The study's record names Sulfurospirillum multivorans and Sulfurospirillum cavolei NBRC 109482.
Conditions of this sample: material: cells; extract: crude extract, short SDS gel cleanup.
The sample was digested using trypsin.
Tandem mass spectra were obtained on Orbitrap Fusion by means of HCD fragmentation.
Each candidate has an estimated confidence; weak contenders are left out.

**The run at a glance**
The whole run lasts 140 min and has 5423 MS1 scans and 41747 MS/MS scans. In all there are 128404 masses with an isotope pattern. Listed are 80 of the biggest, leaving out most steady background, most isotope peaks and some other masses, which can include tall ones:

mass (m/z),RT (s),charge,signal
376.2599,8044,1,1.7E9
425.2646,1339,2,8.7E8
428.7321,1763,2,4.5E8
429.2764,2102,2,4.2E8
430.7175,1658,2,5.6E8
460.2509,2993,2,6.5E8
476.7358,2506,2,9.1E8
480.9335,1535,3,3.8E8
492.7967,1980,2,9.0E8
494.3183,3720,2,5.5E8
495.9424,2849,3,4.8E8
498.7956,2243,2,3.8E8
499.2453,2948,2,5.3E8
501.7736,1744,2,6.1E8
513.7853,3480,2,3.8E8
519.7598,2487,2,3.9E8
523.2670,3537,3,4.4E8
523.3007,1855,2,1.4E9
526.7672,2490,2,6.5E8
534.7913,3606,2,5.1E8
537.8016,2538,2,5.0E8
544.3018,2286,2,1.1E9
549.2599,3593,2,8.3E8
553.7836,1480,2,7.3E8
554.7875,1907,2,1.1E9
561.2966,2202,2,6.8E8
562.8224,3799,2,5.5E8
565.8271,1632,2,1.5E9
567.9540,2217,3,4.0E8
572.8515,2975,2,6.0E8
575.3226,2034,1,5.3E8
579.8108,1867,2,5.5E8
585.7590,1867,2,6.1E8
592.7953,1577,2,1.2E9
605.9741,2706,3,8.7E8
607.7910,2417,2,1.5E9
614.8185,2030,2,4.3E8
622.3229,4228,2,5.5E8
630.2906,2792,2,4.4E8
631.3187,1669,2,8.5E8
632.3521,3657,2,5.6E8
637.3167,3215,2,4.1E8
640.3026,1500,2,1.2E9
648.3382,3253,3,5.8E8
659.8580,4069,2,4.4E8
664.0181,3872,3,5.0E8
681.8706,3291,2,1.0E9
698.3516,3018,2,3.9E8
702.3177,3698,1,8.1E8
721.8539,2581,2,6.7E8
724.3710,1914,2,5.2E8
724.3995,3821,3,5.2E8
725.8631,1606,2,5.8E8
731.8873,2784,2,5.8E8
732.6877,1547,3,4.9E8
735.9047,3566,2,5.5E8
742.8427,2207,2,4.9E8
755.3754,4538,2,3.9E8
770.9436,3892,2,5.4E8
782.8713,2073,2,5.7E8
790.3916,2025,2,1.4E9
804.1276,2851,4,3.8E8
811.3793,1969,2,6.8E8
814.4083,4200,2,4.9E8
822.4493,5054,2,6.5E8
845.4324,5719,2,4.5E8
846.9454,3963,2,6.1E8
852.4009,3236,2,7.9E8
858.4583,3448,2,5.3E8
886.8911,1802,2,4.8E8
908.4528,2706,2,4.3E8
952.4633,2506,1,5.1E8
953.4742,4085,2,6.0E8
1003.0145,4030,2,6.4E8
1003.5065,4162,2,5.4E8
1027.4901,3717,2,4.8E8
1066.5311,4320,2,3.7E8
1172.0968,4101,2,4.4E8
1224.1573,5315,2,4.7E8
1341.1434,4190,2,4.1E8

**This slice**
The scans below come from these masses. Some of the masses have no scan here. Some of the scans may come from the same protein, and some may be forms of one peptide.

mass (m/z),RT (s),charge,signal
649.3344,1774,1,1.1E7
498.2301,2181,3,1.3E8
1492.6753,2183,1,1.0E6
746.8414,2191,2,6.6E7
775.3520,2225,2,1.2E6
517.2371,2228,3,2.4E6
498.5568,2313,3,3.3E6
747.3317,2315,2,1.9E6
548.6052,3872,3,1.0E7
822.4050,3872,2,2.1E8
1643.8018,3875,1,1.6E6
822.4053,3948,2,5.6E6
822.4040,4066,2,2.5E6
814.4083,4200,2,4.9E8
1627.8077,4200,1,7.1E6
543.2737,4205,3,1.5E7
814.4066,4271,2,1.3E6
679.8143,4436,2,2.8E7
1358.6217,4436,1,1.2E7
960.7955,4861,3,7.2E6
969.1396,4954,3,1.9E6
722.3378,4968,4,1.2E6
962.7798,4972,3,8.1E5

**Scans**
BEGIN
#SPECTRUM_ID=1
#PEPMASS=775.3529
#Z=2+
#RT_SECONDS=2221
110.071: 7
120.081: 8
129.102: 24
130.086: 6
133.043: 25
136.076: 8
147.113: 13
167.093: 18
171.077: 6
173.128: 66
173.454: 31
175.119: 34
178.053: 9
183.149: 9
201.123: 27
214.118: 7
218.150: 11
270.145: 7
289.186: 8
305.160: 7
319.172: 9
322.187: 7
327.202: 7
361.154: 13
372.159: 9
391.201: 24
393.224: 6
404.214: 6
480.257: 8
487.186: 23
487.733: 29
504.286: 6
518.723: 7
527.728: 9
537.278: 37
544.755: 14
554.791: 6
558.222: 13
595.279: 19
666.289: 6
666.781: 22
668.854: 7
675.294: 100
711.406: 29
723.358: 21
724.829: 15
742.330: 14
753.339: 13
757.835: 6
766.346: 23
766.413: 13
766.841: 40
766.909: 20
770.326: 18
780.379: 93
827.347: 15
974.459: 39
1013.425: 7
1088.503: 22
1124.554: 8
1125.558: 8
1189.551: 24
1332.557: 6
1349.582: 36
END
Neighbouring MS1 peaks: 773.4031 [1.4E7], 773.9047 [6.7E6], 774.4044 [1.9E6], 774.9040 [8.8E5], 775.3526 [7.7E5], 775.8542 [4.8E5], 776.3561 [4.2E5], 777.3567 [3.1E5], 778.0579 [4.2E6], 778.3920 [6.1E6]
Candidate sequences:
  TVC[Carbamidomethyl]TNH[Carbamidomethyl]GWGSAFR - 90%
Assigned peaks: [(175.12, "y1"), (322.19, "y2"), (393.22, "y3"), (480.26, "y4"), (537.28, "y5"), (723.36, "y6"), (780.38, "y7"), (974.46, "y8"), (487.73, "y8^2"), (1088.50, "y9"), (544.76, "y9^2"), (1189.55, "y10"), (595.28, "y10^2"), (1349.58, "y11"), (675.29, "y11^2"), (724.83, "y12^2"), (201.12, "b2"), (361.15, "b3"), (770.33, "b6"), (827.35, "b7"), (1013.43, "b8"), (305.16, "y2-17"), (1332.56, "y11-17"), (666.29, "y11-18^2"), (666.78, "y11-17^2"), (173.13, "a2"), (742.33, "a6"), (766.35, "parent-18^2"), (766.84, "parent-17^2"), (110.07, "H immonium"), (120.08, "F immonium"), (133.04, "C(cam) immonium")]

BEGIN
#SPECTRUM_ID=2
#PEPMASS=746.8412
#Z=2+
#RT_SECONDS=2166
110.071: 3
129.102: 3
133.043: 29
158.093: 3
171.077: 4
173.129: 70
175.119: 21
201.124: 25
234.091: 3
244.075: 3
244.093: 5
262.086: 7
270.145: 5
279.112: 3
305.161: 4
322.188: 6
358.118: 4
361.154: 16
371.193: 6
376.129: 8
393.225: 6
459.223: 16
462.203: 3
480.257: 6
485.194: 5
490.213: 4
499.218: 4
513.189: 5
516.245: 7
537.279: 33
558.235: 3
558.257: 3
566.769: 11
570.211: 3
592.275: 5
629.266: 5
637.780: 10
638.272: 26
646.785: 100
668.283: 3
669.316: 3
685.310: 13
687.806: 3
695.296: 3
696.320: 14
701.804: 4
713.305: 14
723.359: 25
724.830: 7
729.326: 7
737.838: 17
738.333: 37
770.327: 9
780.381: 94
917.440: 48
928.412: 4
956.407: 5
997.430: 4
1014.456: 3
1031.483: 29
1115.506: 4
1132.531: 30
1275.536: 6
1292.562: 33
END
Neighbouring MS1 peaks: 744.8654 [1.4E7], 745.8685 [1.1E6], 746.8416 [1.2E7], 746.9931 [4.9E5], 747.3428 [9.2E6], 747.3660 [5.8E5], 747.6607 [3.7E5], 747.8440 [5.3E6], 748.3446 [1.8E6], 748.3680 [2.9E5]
Relative to scan 1, the neutral mass is about 57.02 Da lighter. Recurring here: scan 1's b3, y1, y2, y3, y4, y5, y6 and y7. Shifted by that mass, divided by the ion's charge: scan 1's b6 to 713.31, b7 to 770.33, b8 to 956.41, y8 to 917.44, y8^2 to 459.22.
Candidate sequences:
  TVC[Carbamidomethyl]TNHGWGSAFR - 99%
Assigned peaks: [(175.12, "y1"), (322.19, "y2"), (393.23, "y3"), (480.26, "y4"), (537.28, "y5"), (723.36, "y6"), (780.38, "y7"), (917.44, "y8"), (459.22, "y8^2"), (1031.48, "y9"), (516.25, "y9^2"), (1132.53, "y10"), (566.77, "y10^2"), (1292.56, "y11"), (646.79, "y11^2"), (696.32, "y12^2"), (201.12, "b2"), (361.15, "b3"), (462.20, "b4"), (713.31, "b6"), (770.33, "b7"), (956.41, "b8"), (158.09, "y1-17"), (305.16, "y2-17"), (1014.46, "y9-17"), (1115.51, "y10-17"), (558.26, "y10-17^2"), (1275.54, "y11-17"), (637.78, "y11-18^2"), (638.27, "y11-17^2"), (687.81, "y12-17^2"), (558.24, "b5-18"), (695.30, "b6-18"), (173.13, "a2"), (685.31, "a6"), (928.41, "a8"), (737.84, "parent-18^2"), (738.33, "parent-17^2"), (234.09, "int(C[Carbamidomethyl]T-28)"), (244.08, "int(C[Carbamidomethyl]T-18)"), (262.09, "int(C[Carbamidomethyl]T)"), (358.12, "int(C[Carbamidomethyl]TN-18)"), (376.13, "int(C[Carbamidomethyl]TN)"), (513.19, "int(C[Carbamidomethyl]TNH)"), (110.07, "H immonium"), (133.04, "C(cam) immonium")]

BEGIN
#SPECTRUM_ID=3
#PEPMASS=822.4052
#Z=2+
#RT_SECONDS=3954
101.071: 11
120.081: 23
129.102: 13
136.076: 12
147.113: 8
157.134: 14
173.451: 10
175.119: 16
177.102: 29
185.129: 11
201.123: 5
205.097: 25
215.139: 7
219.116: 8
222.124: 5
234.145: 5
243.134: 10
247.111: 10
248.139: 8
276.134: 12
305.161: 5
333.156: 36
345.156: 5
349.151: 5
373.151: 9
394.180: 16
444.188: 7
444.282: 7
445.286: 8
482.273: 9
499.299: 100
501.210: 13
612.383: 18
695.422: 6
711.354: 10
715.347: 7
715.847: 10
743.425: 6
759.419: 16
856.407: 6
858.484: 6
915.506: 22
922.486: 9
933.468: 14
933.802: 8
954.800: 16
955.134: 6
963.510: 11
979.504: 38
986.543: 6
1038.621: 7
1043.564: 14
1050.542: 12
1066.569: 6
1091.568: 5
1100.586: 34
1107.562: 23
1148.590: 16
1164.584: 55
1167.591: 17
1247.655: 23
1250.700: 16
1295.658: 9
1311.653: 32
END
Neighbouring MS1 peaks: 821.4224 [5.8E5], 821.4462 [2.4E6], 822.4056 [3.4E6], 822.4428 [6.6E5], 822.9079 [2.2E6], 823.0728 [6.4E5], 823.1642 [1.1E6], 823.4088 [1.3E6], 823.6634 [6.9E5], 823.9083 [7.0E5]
Candidate sequences:
  GFQFGGAGYM[Oxidation]IPNIR - 99%
Assigned peaks: [(175.12, "y1"), (499.30, "y4"), (612.38, "y5"), (759.42, "y6"), (922.49, "y7"), (979.50, "y8"), (1050.54, "y9"), (1107.56, "y10"), (1164.58, "y11"), (1311.65, "y12"), (205.10, "b2"), (333.16, "b3"), (482.27, "y4-17"), (695.42, "y6-64"), (858.48, "y7-64"), (915.51, "y8-64"), (986.54, "y9-64"), (1043.56, "y10-64"), (1100.59, "y11-64"), (1247.66, "y12-64"), (177.10, "a2"), (305.16, "a3"), (248.14, "int(FQ-28)"), (276.13, "int(FQ)"), (349.15, "int(GAGY)"), (101.07, "Q immonium"), (120.08, "F immonium"), (136.08, "Y immonium")]

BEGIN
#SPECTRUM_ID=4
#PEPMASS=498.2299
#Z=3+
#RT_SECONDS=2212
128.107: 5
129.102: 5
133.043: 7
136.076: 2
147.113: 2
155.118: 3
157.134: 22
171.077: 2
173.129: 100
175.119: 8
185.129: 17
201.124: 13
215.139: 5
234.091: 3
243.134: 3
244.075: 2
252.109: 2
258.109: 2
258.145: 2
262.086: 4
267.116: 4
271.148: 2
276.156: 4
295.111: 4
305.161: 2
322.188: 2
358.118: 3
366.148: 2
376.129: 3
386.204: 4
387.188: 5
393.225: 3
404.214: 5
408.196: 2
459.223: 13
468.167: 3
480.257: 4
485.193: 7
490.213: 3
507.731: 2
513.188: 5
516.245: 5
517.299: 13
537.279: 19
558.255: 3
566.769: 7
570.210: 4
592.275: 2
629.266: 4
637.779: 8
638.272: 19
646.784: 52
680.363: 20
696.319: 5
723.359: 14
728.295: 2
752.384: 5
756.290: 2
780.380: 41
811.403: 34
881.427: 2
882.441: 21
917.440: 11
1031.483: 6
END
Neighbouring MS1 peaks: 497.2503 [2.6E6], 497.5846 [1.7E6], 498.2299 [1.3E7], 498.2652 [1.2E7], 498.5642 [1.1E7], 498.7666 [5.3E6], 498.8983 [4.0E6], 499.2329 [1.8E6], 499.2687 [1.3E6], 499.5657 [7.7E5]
Same neutral mass as scan 2, in a different charge state. Recurring here: that scan's y7, y8, y8^2, y9, y9^2, y10^2, y11^2 and y12^2.
Candidate sequences:
  TVC[Carbamidomethyl]TNHGWGSAFR - 99%
Assigned peaks: [(175.12, "y1"), (322.19, "y2"), (393.23, "y3"), (480.26, "y4"), (537.28, "y5"), (723.36, "y6"), (780.38, "y7"), (917.44, "y8"), (459.22, "y8^2"), (1031.48, "y9"), (516.25, "y9^2"), (566.77, "y10^2"), (646.78, "y11^2"), (696.32, "y12^2"), (201.12, "b2"), (305.16, "y2-17"), (507.73, "y9-17^2"), (558.26, "y10-17^2"), (637.78, "y11-18^2"), (638.27, "y11-17^2"), (173.13, "a2"), (234.09, "int(C[Carbamidomethyl]T-28)"), (244.08, "int(C[Carbamidomethyl]T-18)"), (252.11, "int(NH)"), (262.09, "int(C[Carbamidomethyl]T)"), (358.12, "int(C[Carbamidomethyl]TN-18)"), (376.13, "int(C[Carbamidomethyl]TN)"), (513.19, "int(C[Carbamidomethyl]TNH)"), (133.04, "C(cam) immonium")]

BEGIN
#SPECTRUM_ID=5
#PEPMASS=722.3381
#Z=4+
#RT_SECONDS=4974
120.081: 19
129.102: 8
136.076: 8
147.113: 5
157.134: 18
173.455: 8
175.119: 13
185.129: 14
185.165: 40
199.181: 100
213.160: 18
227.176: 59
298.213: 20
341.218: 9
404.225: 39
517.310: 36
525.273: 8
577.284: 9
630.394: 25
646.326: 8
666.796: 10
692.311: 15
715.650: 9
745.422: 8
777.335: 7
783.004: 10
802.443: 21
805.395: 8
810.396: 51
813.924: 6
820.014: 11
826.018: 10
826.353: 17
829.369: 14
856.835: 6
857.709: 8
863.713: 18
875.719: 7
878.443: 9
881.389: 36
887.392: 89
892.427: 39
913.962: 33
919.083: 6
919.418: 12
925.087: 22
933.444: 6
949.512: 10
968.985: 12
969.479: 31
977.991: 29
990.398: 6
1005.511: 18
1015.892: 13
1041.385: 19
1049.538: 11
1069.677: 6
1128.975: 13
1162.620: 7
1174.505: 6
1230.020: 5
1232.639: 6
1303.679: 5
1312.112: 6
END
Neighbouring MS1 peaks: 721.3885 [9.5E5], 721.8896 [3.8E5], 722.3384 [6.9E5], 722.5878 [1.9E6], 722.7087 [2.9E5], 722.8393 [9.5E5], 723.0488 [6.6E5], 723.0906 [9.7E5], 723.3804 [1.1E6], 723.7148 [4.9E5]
Candidate sequences:
  ILALESDWSVDHGPYSEFGDLLTQR with a calcium ion in place of two protons (+37.947 Da); the site is not settled - 90%
Assigned peaks: [(175.12, "y1"), (404.23, "y3"), (517.31, "y4"), (630.39, "y5"), (745.42, "y6"), (802.44, "y7"), (949.51, "y8"), (810.40, "y14^2"), (715.65, "y18^3"), (783.00, "y20^3"), (826.02, "y21^3"), (863.71, "y22^3"), (887.39, "y23^3"), (925.09, "y24^3"), (227.18, "b2"), (298.21, "b3"), (1128.98, "b20^2"), (1230.02, "y21-17^2"), (199.18, "a2"), (157.13, "int(LA-28)"), (185.13, "int(LA)"), (120.08, "F immonium"), (136.08, "Y immonium"), (826.35, "y21^3 13C")]

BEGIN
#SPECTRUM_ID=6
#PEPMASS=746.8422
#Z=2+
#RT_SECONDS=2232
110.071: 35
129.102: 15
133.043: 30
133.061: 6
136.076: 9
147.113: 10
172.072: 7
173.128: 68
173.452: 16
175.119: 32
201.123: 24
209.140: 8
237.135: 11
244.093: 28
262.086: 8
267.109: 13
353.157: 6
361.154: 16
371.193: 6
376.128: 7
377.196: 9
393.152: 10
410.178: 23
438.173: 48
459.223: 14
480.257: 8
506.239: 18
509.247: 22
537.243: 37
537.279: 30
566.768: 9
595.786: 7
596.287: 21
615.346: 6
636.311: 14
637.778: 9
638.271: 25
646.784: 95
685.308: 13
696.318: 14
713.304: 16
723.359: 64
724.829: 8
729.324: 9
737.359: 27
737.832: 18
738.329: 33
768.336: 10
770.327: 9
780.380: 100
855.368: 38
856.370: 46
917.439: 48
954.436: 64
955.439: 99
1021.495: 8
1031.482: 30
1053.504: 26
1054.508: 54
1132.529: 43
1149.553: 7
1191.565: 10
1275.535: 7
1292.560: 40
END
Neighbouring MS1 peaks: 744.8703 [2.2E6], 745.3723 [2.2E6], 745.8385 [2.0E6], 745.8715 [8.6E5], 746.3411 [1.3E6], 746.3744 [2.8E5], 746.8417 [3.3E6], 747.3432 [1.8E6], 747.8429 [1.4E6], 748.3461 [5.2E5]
Same neutral mass as scan 4, in a different charge state and at about the same time. Recurring here: that scan's y6, y7, y8, y8^2, y9, y10^2, y11^2 and y12^2.
Candidate sequences:
  TVC[Carbamidomethyl]TNHGWGSAFR - 99%
Assigned peaks: [(175.12, "y1"), (480.26, "y4"), (537.28, "y5"), (723.36, "y6"), (780.38, "y7"), (917.44, "y8"), (459.22, "y8^2"), (1031.48, "y9"), (1132.53, "y10"), (566.77, "y10^2"), (1292.56, "y11"), (646.78, "y11^2"), (696.32, "y12^2"), (201.12, "b2"), (361.15, "b3"), (713.30, "b6"), (770.33, "b7"), (1275.54, "y11-17"), (637.78, "y11-18^2"), (638.27, "y11-17^2"), (173.13, "a2"), (685.31, "a6"), (737.83, "parent-18^2"), (738.33, "parent-17^2"), (262.09, "int(C[Carbamidomethyl]T)"), (353.16, "int(TNH)"), (376.13, "int(C[Carbamidomethyl]TN)"), (410.18, "int(TNHG)"), (110.07, "H immonium"), (133.04, "C(cam) immonium")]
Looks chimeric with: GNEHVVSFDEAMR (2+), giving b2 172.07, y3 377.20, b4 438.17, y4 506.24, b5 537.24, b6 636.31, y6 768.34, y7 855.37, y8 954.44, y9 1053.50

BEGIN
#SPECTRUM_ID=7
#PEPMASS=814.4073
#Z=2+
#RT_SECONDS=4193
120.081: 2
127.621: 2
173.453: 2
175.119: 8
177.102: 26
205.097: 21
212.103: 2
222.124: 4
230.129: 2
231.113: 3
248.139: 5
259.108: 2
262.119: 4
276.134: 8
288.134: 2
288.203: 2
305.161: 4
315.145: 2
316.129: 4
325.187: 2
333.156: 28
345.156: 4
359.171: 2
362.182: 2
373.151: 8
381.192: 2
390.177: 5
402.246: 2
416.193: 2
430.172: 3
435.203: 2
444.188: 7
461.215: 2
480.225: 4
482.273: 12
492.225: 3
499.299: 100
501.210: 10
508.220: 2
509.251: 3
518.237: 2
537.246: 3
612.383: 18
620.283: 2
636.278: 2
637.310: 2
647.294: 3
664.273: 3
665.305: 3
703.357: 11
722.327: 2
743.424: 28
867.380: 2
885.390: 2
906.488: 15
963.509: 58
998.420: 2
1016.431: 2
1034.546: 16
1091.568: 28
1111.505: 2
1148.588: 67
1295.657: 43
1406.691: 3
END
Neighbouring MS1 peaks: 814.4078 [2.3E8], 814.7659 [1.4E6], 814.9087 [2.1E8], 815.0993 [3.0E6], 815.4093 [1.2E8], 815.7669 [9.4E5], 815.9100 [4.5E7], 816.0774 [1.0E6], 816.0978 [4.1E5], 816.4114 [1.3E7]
Compared with scan 3, the neutral mass is about 16.00 Da lighter. Recurring here: scan 3's b2, b3, y1, y4 and y5. Shifted by that mass: that scan's y6 to 743.42, y7 to 906.49, y8 to 963.51, y9 to 1034.55, y10 to 1091.57.
Candidate sequences:
  GFQFGGAGYMIPNIR - 99%
Assigned peaks: [(175.12, "y1"), (288.20, "y2"), (402.25, "y3"), (499.30, "y4"), (612.38, "y5"), (743.42, "y6"), (906.49, "y7"), (963.51, "y8"), (1034.55, "y9"), (1091.57, "y10"), (1148.59, "y11"), (1295.66, "y12"), (205.10, "b2"), (333.16, "b3"), (480.23, "b4"), (537.25, "b5"), (665.31, "b7"), (722.33, "b8"), (885.39, "b9"), (1016.43, "b10"), (482.27, "y4-17"), (1406.69, "y13-17"), (315.15, "b3-18"), (316.13, "b3-17"), (647.29, "b7-18"), (867.38, "b9-18"), (998.42, "b10-18"), (1111.51, "b11-18"), (177.10, "a2"), (305.16, "a3"), (509.25, "a5"), (637.31, "a7"), (212.10, "int(PN)"), (248.14, "int(FQ-28)"), (262.12, "int(FGG)"), (276.13, "int(FQ)"), (325.19, "int(IPN)"), (390.18, "int(QFGG)"), (120.08, "F immonium")]

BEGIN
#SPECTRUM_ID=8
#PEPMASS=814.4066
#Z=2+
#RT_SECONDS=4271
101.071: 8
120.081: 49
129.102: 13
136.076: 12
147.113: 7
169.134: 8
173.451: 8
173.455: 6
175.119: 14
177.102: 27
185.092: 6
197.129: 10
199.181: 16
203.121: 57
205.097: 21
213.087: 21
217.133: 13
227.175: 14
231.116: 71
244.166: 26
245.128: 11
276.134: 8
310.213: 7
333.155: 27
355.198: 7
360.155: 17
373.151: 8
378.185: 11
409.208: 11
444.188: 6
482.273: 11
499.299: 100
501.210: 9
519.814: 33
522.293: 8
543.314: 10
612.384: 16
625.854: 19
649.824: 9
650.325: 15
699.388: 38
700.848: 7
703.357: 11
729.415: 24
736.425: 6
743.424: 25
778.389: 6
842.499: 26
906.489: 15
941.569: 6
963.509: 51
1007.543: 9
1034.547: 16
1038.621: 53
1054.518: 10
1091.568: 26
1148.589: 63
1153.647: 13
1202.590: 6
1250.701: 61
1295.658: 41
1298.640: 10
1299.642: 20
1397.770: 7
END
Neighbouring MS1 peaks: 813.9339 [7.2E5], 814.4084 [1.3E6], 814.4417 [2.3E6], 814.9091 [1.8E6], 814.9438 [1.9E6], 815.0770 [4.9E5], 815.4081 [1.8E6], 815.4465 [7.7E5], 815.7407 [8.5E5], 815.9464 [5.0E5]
The same precursor as scan 7. The peaks in common include that scan's y5, y6, y7, y8, y9, y10, y11 and y12.
Candidate sequences:
  GFQFGGAGYMIPNIR - 99%
Assigned peaks: [(175.12, "y1"), (499.30, "y4"), (612.38, "y5"), (743.42, "y6"), (906.49, "y7"), (963.51, "y8"), (1034.55, "y9"), (1091.57, "y10"), (1148.59, "y11"), (1295.66, "y12"), (205.10, "b2"), (333.16, "b3"), (482.27, "y4-17"), (177.10, "a2"), (101.07, "Q immonium"), (120.08, "F immonium"), (136.08, "Y immonium")]
Looks chimeric with: MVFPDPVISVAVEPK (2+), giving y1 147.11, b2 231.12, y2 244.17, b3 378.19, y5 543.31, y7 729.42, y8 842.50, y9 941.57, y10 1038.62, y11 1153.65, y12 1250.70, y13 1397.77

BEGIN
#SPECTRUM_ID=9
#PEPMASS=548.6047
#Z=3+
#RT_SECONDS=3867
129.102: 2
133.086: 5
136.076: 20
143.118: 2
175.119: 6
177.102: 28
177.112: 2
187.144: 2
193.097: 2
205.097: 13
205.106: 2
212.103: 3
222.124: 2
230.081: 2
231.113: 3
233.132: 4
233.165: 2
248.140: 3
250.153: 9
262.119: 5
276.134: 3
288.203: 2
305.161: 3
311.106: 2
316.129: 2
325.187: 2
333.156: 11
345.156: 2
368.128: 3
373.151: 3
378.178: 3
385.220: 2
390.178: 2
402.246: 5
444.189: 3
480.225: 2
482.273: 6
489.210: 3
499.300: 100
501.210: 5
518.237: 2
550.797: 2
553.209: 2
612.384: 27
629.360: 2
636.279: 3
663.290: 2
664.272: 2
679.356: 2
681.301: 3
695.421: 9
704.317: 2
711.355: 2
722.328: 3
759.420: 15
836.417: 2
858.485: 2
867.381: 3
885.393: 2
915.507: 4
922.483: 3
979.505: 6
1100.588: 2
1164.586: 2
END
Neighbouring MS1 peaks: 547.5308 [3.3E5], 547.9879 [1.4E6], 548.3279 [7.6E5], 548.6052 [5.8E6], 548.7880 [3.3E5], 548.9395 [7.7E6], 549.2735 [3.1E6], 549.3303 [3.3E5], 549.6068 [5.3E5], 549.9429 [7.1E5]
The same neutral mass as scan 3, at another charge. The peaks in common include scan 3's b3, y1, y4, y5, y6, y7, y8 and y11.
Candidate sequences:
  GFQFGGAGYM[Oxidation]IPNIR - 99%
Assigned peaks: [(175.12, "y1"), (288.20, "y2"), (402.25, "y3"), (499.30, "y4"), (250.15, "y4^2"), (612.38, "y5"), (759.42, "y6"), (922.48, "y7"), (979.51, "y8"), (1164.59, "y11"), (205.10, "b2"), (333.16, "b3"), (480.23, "b4"), (722.33, "b8"), (885.39, "b9"), (385.22, "y3-17"), (482.27, "y4-17"), (695.42, "y6-64"), (858.49, "y7-64"), (915.51, "y8-64"), (1100.59, "y11-64"), (316.13, "b3-17"), (704.32, "b8-18"), (867.38, "b9-18"), (177.10, "a2"), (305.16, "a3"), (212.10, "int(PN)"), (248.14, "int(FQ-28)"), (262.12, "int(FGG)"), (276.13, "int(FQ)"), (311.11, "int(YM[Oxidation])"), (325.19, "int(IPN)"), (368.13, "int(GYM[Oxidation])"), (390.18, "int(QFGG)"), (136.08, "Y immonium")]

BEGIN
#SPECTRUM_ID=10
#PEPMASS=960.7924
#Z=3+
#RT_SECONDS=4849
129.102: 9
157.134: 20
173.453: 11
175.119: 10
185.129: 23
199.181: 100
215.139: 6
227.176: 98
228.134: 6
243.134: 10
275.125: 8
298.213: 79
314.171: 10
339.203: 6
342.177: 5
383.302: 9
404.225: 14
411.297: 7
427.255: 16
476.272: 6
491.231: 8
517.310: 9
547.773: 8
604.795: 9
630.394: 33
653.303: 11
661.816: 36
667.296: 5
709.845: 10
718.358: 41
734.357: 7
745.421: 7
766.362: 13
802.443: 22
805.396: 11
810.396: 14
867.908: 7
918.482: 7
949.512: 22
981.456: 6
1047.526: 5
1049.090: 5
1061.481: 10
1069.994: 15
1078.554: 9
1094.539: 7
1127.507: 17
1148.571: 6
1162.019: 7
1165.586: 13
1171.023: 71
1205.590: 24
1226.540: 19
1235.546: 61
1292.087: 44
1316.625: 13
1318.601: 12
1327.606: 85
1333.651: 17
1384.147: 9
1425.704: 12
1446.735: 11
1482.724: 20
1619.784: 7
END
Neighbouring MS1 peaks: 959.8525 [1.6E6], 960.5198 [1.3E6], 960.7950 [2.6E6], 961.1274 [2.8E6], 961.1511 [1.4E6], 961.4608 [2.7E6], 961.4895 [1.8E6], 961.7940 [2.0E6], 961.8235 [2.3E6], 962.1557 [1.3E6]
Relative to scan 5, this peptide measures about 5.97 Da lighter. Recurring here: that scan's y1, y3, y4, y5, y6, y7, y8 and y14^2.
Candidate sequences:
  ILALESDW[Dioxidation]SVDHGPYSEFGDLLTQR - 85%
  none of these - 15%
Assigned peaks: [(175.12, "y1"), (404.23, "y3"), (517.31, "y4"), (630.39, "y5"), (745.42, "y6"), (802.44, "y7"), (949.51, "y8"), (1078.55, "y9"), (1165.59, "y10"), (1425.70, "y12"), (1482.72, "y13"), (1619.78, "y14"), (810.40, "y14^2"), (867.91, "y15^2"), (1069.99, "y18^2"), (1127.51, "y19^2"), (1171.02, "y20^2"), (1235.55, "y21^2"), (1292.09, "y22^2"), (1327.61, "y23^2"), (1384.15, "y24^2"), (227.18, "b2"), (298.21, "b3"), (411.30, "b4"), (1061.48, "y18-17^2"), (1162.02, "y20-18^2"), (1226.54, "y21-18^2"), (1318.60, "y23-18^2"), (199.18, "a2"), (383.30, "a4"), (157.13, "int(LA-28)"), (185.13, "int(LA)"), (215.14, "int(LT)"), (243.13, "int(LE)"), (314.17, "int(ALE)"), (427.26, "int(LALE)")]

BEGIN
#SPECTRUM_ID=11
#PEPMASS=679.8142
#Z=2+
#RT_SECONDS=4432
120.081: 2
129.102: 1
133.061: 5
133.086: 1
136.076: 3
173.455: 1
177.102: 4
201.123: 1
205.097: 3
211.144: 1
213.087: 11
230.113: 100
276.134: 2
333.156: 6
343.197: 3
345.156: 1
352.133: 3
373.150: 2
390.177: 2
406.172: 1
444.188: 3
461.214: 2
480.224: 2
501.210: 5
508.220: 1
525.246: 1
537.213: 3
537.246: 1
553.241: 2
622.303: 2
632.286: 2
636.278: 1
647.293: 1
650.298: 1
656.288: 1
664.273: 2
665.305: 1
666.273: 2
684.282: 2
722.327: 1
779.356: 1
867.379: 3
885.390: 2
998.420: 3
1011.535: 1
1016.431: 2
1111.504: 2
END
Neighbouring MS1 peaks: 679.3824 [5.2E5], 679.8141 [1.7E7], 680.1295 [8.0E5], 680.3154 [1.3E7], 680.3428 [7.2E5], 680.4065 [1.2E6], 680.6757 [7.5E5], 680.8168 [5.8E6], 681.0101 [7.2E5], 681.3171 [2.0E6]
Relative to scan 8, this peptide measures about 269.18 Da lighter. Recurring here: that scan's b2 and b3. Moved by the same mass: that scan's y4 to 230.11 (y2 here), y5 to 343.20 (y3 here).
Candidate sequences:
  GFQFGGAGYMIPN - 99%
Assigned peaks: [(133.06, "y1"), (230.11, "y2"), (343.20, "y3"), (205.10, "b2"), (333.16, "b3"), (480.22, "b4"), (537.25, "b5"), (665.31, "b7"), (722.33, "b8"), (885.39, "b9"), (1016.43, "b10"), (213.09, "y2-17"), (647.29, "b7-18"), (867.38, "b9-18"), (998.42, "b10-18"), (1111.50, "b11-18"), (177.10, "a2"), (211.14, "int(IP)"), (276.13, "int(FQ)"), (352.13, "int(GYM)"), (390.18, "int(QFGG)"), (120.08, "F immonium"), (136.08, "Y immonium")]

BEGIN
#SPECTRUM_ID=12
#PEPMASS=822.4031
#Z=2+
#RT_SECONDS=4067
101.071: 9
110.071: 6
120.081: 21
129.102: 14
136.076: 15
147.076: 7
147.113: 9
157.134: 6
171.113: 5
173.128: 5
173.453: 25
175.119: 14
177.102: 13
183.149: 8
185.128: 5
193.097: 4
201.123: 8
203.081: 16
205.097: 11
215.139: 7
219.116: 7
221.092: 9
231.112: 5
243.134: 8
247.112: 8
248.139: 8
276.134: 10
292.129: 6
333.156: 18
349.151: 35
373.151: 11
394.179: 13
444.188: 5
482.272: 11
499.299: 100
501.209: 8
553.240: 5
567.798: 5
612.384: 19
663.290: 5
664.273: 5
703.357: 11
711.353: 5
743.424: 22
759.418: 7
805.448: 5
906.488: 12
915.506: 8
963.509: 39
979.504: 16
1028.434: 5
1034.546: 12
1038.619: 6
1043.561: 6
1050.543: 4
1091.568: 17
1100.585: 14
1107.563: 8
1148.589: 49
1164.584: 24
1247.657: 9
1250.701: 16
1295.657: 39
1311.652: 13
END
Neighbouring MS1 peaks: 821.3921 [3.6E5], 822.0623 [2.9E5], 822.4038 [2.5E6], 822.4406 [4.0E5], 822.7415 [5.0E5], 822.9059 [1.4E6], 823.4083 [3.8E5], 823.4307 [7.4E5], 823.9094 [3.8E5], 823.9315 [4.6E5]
Same neutral mass as scan 9, in a different charge state, but 3 min later. The peaks in common include that scan's b2, b3, y1, y4, y5, y6, y8 and y11.
Candidate sequences:
  GFQFGGAGYM[Oxidation]IPNIR - 99%
Assigned peaks: [(175.12, "y1"), (499.30, "y4"), (612.38, "y5"), (759.42, "y6"), (979.50, "y8"), (1050.54, "y9"), (1107.56, "y10"), (1164.58, "y11"), (1311.65, "y12"), (205.10, "b2"), (333.16, "b3"), (482.27, "y4-17"), (915.51, "y8-64"), (1043.56, "y10-64"), (1100.59, "y11-64"), (1247.66, "y12-64"), (177.10, "a2"), (292.13, "int(AGY)"), (349.15, "int(GAGY)"), (101.07, "Q immonium"), (120.08, "F immonium"), (136.08, "Y immonium")]

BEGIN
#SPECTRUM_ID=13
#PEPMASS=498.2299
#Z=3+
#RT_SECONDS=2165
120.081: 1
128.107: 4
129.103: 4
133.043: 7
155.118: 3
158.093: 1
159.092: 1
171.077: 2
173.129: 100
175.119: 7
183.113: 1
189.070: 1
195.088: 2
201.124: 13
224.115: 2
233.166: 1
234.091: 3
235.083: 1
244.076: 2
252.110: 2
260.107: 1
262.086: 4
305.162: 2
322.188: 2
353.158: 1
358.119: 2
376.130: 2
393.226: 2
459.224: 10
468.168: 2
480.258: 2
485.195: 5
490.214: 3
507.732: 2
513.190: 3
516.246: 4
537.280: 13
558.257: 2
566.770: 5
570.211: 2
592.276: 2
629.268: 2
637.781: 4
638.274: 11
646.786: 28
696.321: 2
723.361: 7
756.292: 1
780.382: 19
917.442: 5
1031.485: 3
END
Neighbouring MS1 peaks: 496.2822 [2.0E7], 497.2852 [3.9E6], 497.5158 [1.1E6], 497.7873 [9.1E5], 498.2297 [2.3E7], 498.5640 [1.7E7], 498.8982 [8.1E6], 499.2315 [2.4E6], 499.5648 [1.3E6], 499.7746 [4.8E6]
The same precursor as scan 4. Shared peaks include that scan's y7, y8, y8^2, y9, y9^2, y10^2, y11^2 and y12^2.
Candidate sequences:
  TVC[Carbamidomethyl]TNHGWGSAFR - 99%
Assigned peaks: [(175.12, "y1"), (322.19, "y2"), (393.23, "y3"), (480.26, "y4"), (537.28, "y5"), (723.36, "y6"), (780.38, "y7"), (917.44, "y8"), (459.22, "y8^2"), (1031.49, "y9"), (516.25, "y9^2"), (566.77, "y10^2"), (646.79, "y11^2"), (696.32, "y12^2"), (201.12, "b2"), (158.09, "y1-17"), (305.16, "y2-17"), (507.73, "y9-17^2"), (558.26, "y10-17^2"), (637.78, "y11-18^2"), (638.27, "y11-17^2"), (183.11, "b2-18"), (173.13, "a2"), (195.09, "int(HG)"), (224.12, "int(NH-28)"), (234.09, "int(C[Carbamidomethyl]T-28)"), (244.08, "int(C[Carbamidomethyl]T-18)"), (252.11, "int(NH)"), (260.11, "int(VC[Carbamidomethyl])"), (262.09, "int(C[Carbamidomethyl]T)"), (353.16, "int(TNH)"), (358.12, "int(C[Carbamidomethyl]TN-18)"), (376.13, "int(C[Carbamidomethyl]TN)"), (513.19, "int(C[Carbamidomethyl]TNH)"), (120.08, "F immonium"), (133.04, "C(cam) immonium"), (159.09, "W immonium")]

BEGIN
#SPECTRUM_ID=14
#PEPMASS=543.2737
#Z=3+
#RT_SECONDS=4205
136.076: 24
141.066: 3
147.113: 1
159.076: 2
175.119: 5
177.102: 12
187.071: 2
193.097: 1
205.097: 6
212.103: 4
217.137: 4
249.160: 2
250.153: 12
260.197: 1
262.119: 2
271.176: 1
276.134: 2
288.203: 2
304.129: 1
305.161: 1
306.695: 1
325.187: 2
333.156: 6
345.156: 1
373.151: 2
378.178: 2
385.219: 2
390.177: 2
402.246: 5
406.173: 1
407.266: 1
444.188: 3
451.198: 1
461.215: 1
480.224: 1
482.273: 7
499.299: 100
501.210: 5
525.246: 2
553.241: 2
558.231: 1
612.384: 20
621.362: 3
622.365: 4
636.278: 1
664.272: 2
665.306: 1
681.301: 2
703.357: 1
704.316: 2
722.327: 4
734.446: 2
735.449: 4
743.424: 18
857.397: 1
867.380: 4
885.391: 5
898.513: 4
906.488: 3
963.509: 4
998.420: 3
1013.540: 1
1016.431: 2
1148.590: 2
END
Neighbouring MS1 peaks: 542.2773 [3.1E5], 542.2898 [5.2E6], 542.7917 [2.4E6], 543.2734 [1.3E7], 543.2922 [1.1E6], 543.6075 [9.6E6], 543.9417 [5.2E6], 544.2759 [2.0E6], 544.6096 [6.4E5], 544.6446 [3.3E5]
The same neutral mass as scan 8, at another charge. Shared peaks include that scan's b3, y1, y4, y5, y6, y7, y8 and y11.
Candidate sequences:
  GFQFGGAGYMIPNIR - 99%
Assigned peaks: [(175.12, "y1"), (288.20, "y2"), (402.25, "y3"), (499.30, "y4"), (250.15, "y4^2"), (612.38, "y5"), (306.70, "y5^2"), (743.42, "y6"), (906.49, "y7"), (963.51, "y8"), (1148.59, "y11"), (205.10, "b2"), (333.16, "b3"), (480.22, "b4"), (665.31, "b7"), (722.33, "b8"), (885.39, "b9"), (1016.43, "b10"), (271.18, "y2-17"), (385.22, "y3-17"), (482.27, "y4-17"), (704.32, "b8-18"), (867.38, "b9-18"), (998.42, "b10-18"), (177.10, "a2"), (305.16, "a3"), (857.40, "a9"), (212.10, "int(PN)"), (262.12, "int(FGG)"), (276.13, "int(FQ)"), (325.19, "int(IPN)"), (390.18, "int(QFGG)"), (136.08, "Y immonium")]

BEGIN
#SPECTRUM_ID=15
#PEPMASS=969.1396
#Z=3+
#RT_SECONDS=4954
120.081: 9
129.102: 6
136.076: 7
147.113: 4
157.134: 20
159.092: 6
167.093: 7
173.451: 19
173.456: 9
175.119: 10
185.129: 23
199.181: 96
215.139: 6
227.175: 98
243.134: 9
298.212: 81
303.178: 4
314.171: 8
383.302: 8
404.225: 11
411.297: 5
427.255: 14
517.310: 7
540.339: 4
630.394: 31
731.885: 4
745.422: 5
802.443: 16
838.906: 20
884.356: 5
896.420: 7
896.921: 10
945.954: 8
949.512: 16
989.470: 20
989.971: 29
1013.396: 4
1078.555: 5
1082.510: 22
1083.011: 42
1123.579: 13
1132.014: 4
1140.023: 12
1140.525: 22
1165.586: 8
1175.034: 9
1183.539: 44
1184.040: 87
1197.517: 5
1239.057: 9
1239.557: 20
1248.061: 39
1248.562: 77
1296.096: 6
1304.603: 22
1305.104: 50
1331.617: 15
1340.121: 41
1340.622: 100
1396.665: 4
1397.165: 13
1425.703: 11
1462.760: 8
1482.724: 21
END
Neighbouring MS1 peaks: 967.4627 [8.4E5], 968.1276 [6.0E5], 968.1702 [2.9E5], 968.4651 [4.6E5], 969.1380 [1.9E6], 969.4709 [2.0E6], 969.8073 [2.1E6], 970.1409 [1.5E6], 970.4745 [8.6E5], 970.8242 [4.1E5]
Relative to scan 5, the neutral mass is about 19.07 Da heavier. Shared peaks include that scan's b3, y1, y3, y4, y5, y6, y7 and y8.
Candidate sequences:
  ILALESDWSVDH[Carbamidomethyl]GPYSEFGDLLTQR - 90%
Assigned peaks: [(175.12, "y1"), (303.18, "y2"), (404.23, "y3"), (517.31, "y4"), (630.39, "y5"), (745.42, "y6"), (802.44, "y7"), (949.51, "y8"), (1078.56, "y9"), (1165.59, "y10"), (1425.70, "y12"), (1482.72, "y13"), (838.91, "y14^2"), (896.42, "y15^2"), (945.95, "y16^2"), (989.47, "y17^2"), (1082.51, "y18^2"), (1140.02, "y19^2"), (1183.54, "y20^2"), (1248.06, "y21^2"), (1304.60, "y22^2"), (1340.12, "y23^2"), (1396.67, "y24^2"), (227.18, "b2"), (298.21, "b3"), (411.30, "b4"), (540.34, "b5"), (1175.03, "y20-17^2"), (1239.06, "y21-18^2"), (1239.56, "y21-17^2"), (1296.10, "y22-17^2"), (1331.62, "y23-17^2"), (199.18, "a2"), (383.30, "a4"), (157.13, "int(LA-28)"), (185.13, "int(LA)"), (215.14, "int(LT)"), (243.13, "int(LE)"), (314.17, "int(ALE)"), (427.26, "int(LALE)"), (120.08, "F immonium"), (136.08, "Y immonium"), (159.09, "W immonium"), (896.92, "y15^2 13C"), (989.97, "y17^2 13C"), (1083.01, "y18^2 13C"), (1140.53, "y19^2 13C"), (1184.04, "y20^2 13C"), (1248.56, "y21^2 13C"), (1305.10, "y22^2 13C"), (1340.62, "y23^2 13C"), (1397.17, "y24^2 13C")]

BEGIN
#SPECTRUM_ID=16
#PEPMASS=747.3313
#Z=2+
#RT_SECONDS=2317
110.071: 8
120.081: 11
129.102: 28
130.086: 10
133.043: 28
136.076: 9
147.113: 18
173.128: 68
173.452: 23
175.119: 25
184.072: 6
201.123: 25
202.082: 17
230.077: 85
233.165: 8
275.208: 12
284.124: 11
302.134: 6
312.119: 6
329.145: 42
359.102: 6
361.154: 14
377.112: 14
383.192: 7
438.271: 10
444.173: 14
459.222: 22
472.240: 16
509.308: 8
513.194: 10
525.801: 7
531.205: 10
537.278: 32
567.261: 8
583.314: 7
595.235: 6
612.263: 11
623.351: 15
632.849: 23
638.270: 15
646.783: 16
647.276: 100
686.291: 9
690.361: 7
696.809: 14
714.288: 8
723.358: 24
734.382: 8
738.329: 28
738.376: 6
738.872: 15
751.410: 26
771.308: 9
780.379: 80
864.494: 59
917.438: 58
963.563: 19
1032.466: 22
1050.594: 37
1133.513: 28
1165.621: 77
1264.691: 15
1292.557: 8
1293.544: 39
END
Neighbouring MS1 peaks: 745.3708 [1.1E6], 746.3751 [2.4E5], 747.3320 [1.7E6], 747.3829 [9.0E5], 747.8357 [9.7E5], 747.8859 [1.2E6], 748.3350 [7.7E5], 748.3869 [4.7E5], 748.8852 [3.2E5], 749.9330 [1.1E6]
Compared with scan 6, the neutral mass is about 0.98 Da heavier. The peaks in common include scan 6's b2, b3, y1, y5, y6, y7, y8 and y8^2. Moved by the same mass, divided by the ion's charge: that scan's b6 to 714.29, b7 to 771.31, y9 to 1032.47, y10 to 1133.51, y10^2 to 567.26.
Candidate sequences:
  TVC[Carbamidomethyl]TN[Deamidated]HGWGSAFR - 99%
Assigned peaks: [(175.12, "y1"), (537.28, "y5"), (723.36, "y6"), (780.38, "y7"), (917.44, "y8"), (459.22, "y8^2"), (1032.47, "y9"), (1133.51, "y10"), (567.26, "y10^2"), (1293.54, "y11"), (647.28, "y11^2"), (696.81, "y12^2"), (201.12, "b2"), (361.15, "b3"), (714.29, "b6"), (771.31, "b7"), (638.27, "y11-18^2"), (173.13, "a2"), (686.29, "a6"), (738.33, "parent-18^2"), (359.10, "int(C[Carbamidomethyl]TN[Deamidated]-18)"), (377.11, "int(C[Carbamidomethyl]TN[Deamidated])"), (110.07, "H immonium"), (120.08, "F immonium"), (133.04, "C(cam) immonium")]

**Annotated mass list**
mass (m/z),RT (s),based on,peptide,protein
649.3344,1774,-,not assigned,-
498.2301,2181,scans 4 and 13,TVC[Carbamidomethyl]TNHGWGSAFR,Aldehyde oxidoreductase (A0AA86AMD8)
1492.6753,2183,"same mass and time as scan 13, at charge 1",TVC[Carbamidomethyl]TNHGWGSAFR,Aldehyde oxidoreductase (A0AA86AMD8)
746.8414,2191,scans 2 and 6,TVC[Carbamidomethyl]TNHGWGSAFR,Aldehyde oxidoreductase (A0AA86AMD8)
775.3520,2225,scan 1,TVC[Carbamidomethyl]TNH[Carbamidomethyl]GWGSAFR,Aldehyde oxidoreductase (A0AA86AMD8)
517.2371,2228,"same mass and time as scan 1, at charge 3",TVC[Carbamidomethyl]TNH[Carbamidomethyl]GWGSAFR,Aldehyde oxidoreductase (A0AA86AMD8)
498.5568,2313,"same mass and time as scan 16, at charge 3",TVC[Carbamidomethyl]TN[Deamidated]HGWGSAFR,Aldehyde oxidoreductase (A0AA86AMD8)
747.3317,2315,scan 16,TVC[Carbamidomethyl]TN[Deamidated]HGWGSAFR,Aldehyde oxidoreductase (A0AA86AMD8)
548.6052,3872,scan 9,GFQFGGAGYM[Oxidation]IPNIR,Aldehyde oxidoreductase (A0AA86AMD8)
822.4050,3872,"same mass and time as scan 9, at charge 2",GFQFGGAGYM[Oxidation]IPNIR,Aldehyde oxidoreductase (A0AA86AMD8)
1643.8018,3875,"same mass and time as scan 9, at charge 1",GFQFGGAGYM[Oxidation]IPNIR,Aldehyde oxidoreductase (A0AA86AMD8)
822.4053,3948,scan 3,GFQFGGAGYM[Oxidation]IPNIR,Aldehyde oxidoreductase (A0AA86AMD8)
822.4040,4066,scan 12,GFQFGGAGYM[Oxidation]IPNIR,Aldehyde oxidoreductase (A0AA86AMD8)
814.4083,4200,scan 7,GFQFGGAGYMIPNIR,Aldehyde oxidoreductase (A0AA86AMD8)
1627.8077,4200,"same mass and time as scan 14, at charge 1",GFQFGGAGYMIPNIR,Aldehyde oxidoreductase (A0AA86AMD8)
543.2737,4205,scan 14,GFQFGGAGYMIPNIR,Aldehyde oxidoreductase (A0AA86AMD8)
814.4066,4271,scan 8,GFQFGGAGYMIPNIR,Aldehyde oxidoreductase (A0AA86AMD8)
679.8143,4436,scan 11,GFQFGGAGYMIPN,Aldehyde oxidoreductase (A0AA86AMD8)
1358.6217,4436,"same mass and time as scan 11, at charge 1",GFQFGGAGYMIPN,Aldehyde oxidoreductase (A0AA86AMD8)
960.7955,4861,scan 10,ILALESDW[Dioxidation]SVDHGPYSEFGDLLTQR,Aldehyde oxidoreductase (A0AA86AMD8)
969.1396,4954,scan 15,ILALESDWSVDH[Carbamidomethyl]GPYSEFGDLLTQR,Aldehyde oxidoreductase (A0AA86AMD8)
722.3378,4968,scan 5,ILALESDWSVDHGPYSEFGDLLTQR with a calcium ion in place of two protons (+37.947 Da); the site is not settled,Aldehyde oxidoreductase (A0AA86AMD8)
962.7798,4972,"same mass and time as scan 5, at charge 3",ILALESDWSVDHGPYSEFGDLLTQR with a calcium ion in place of two protons (+37.947 Da) (unlocalised),Aldehyde oxidoreductase (A0AA86AMD8)

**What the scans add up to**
- Scans 1, 2, 3, 4, 5, 6, 7, 8, 9, 10, 11, 12, 13, 14, 15 and 16: 4 peptides of Aldehyde oxidoreductase (SMUL_2101, A0AA86AMD8). These scans cover residues 476-515 and 520-532 of its 906 residues.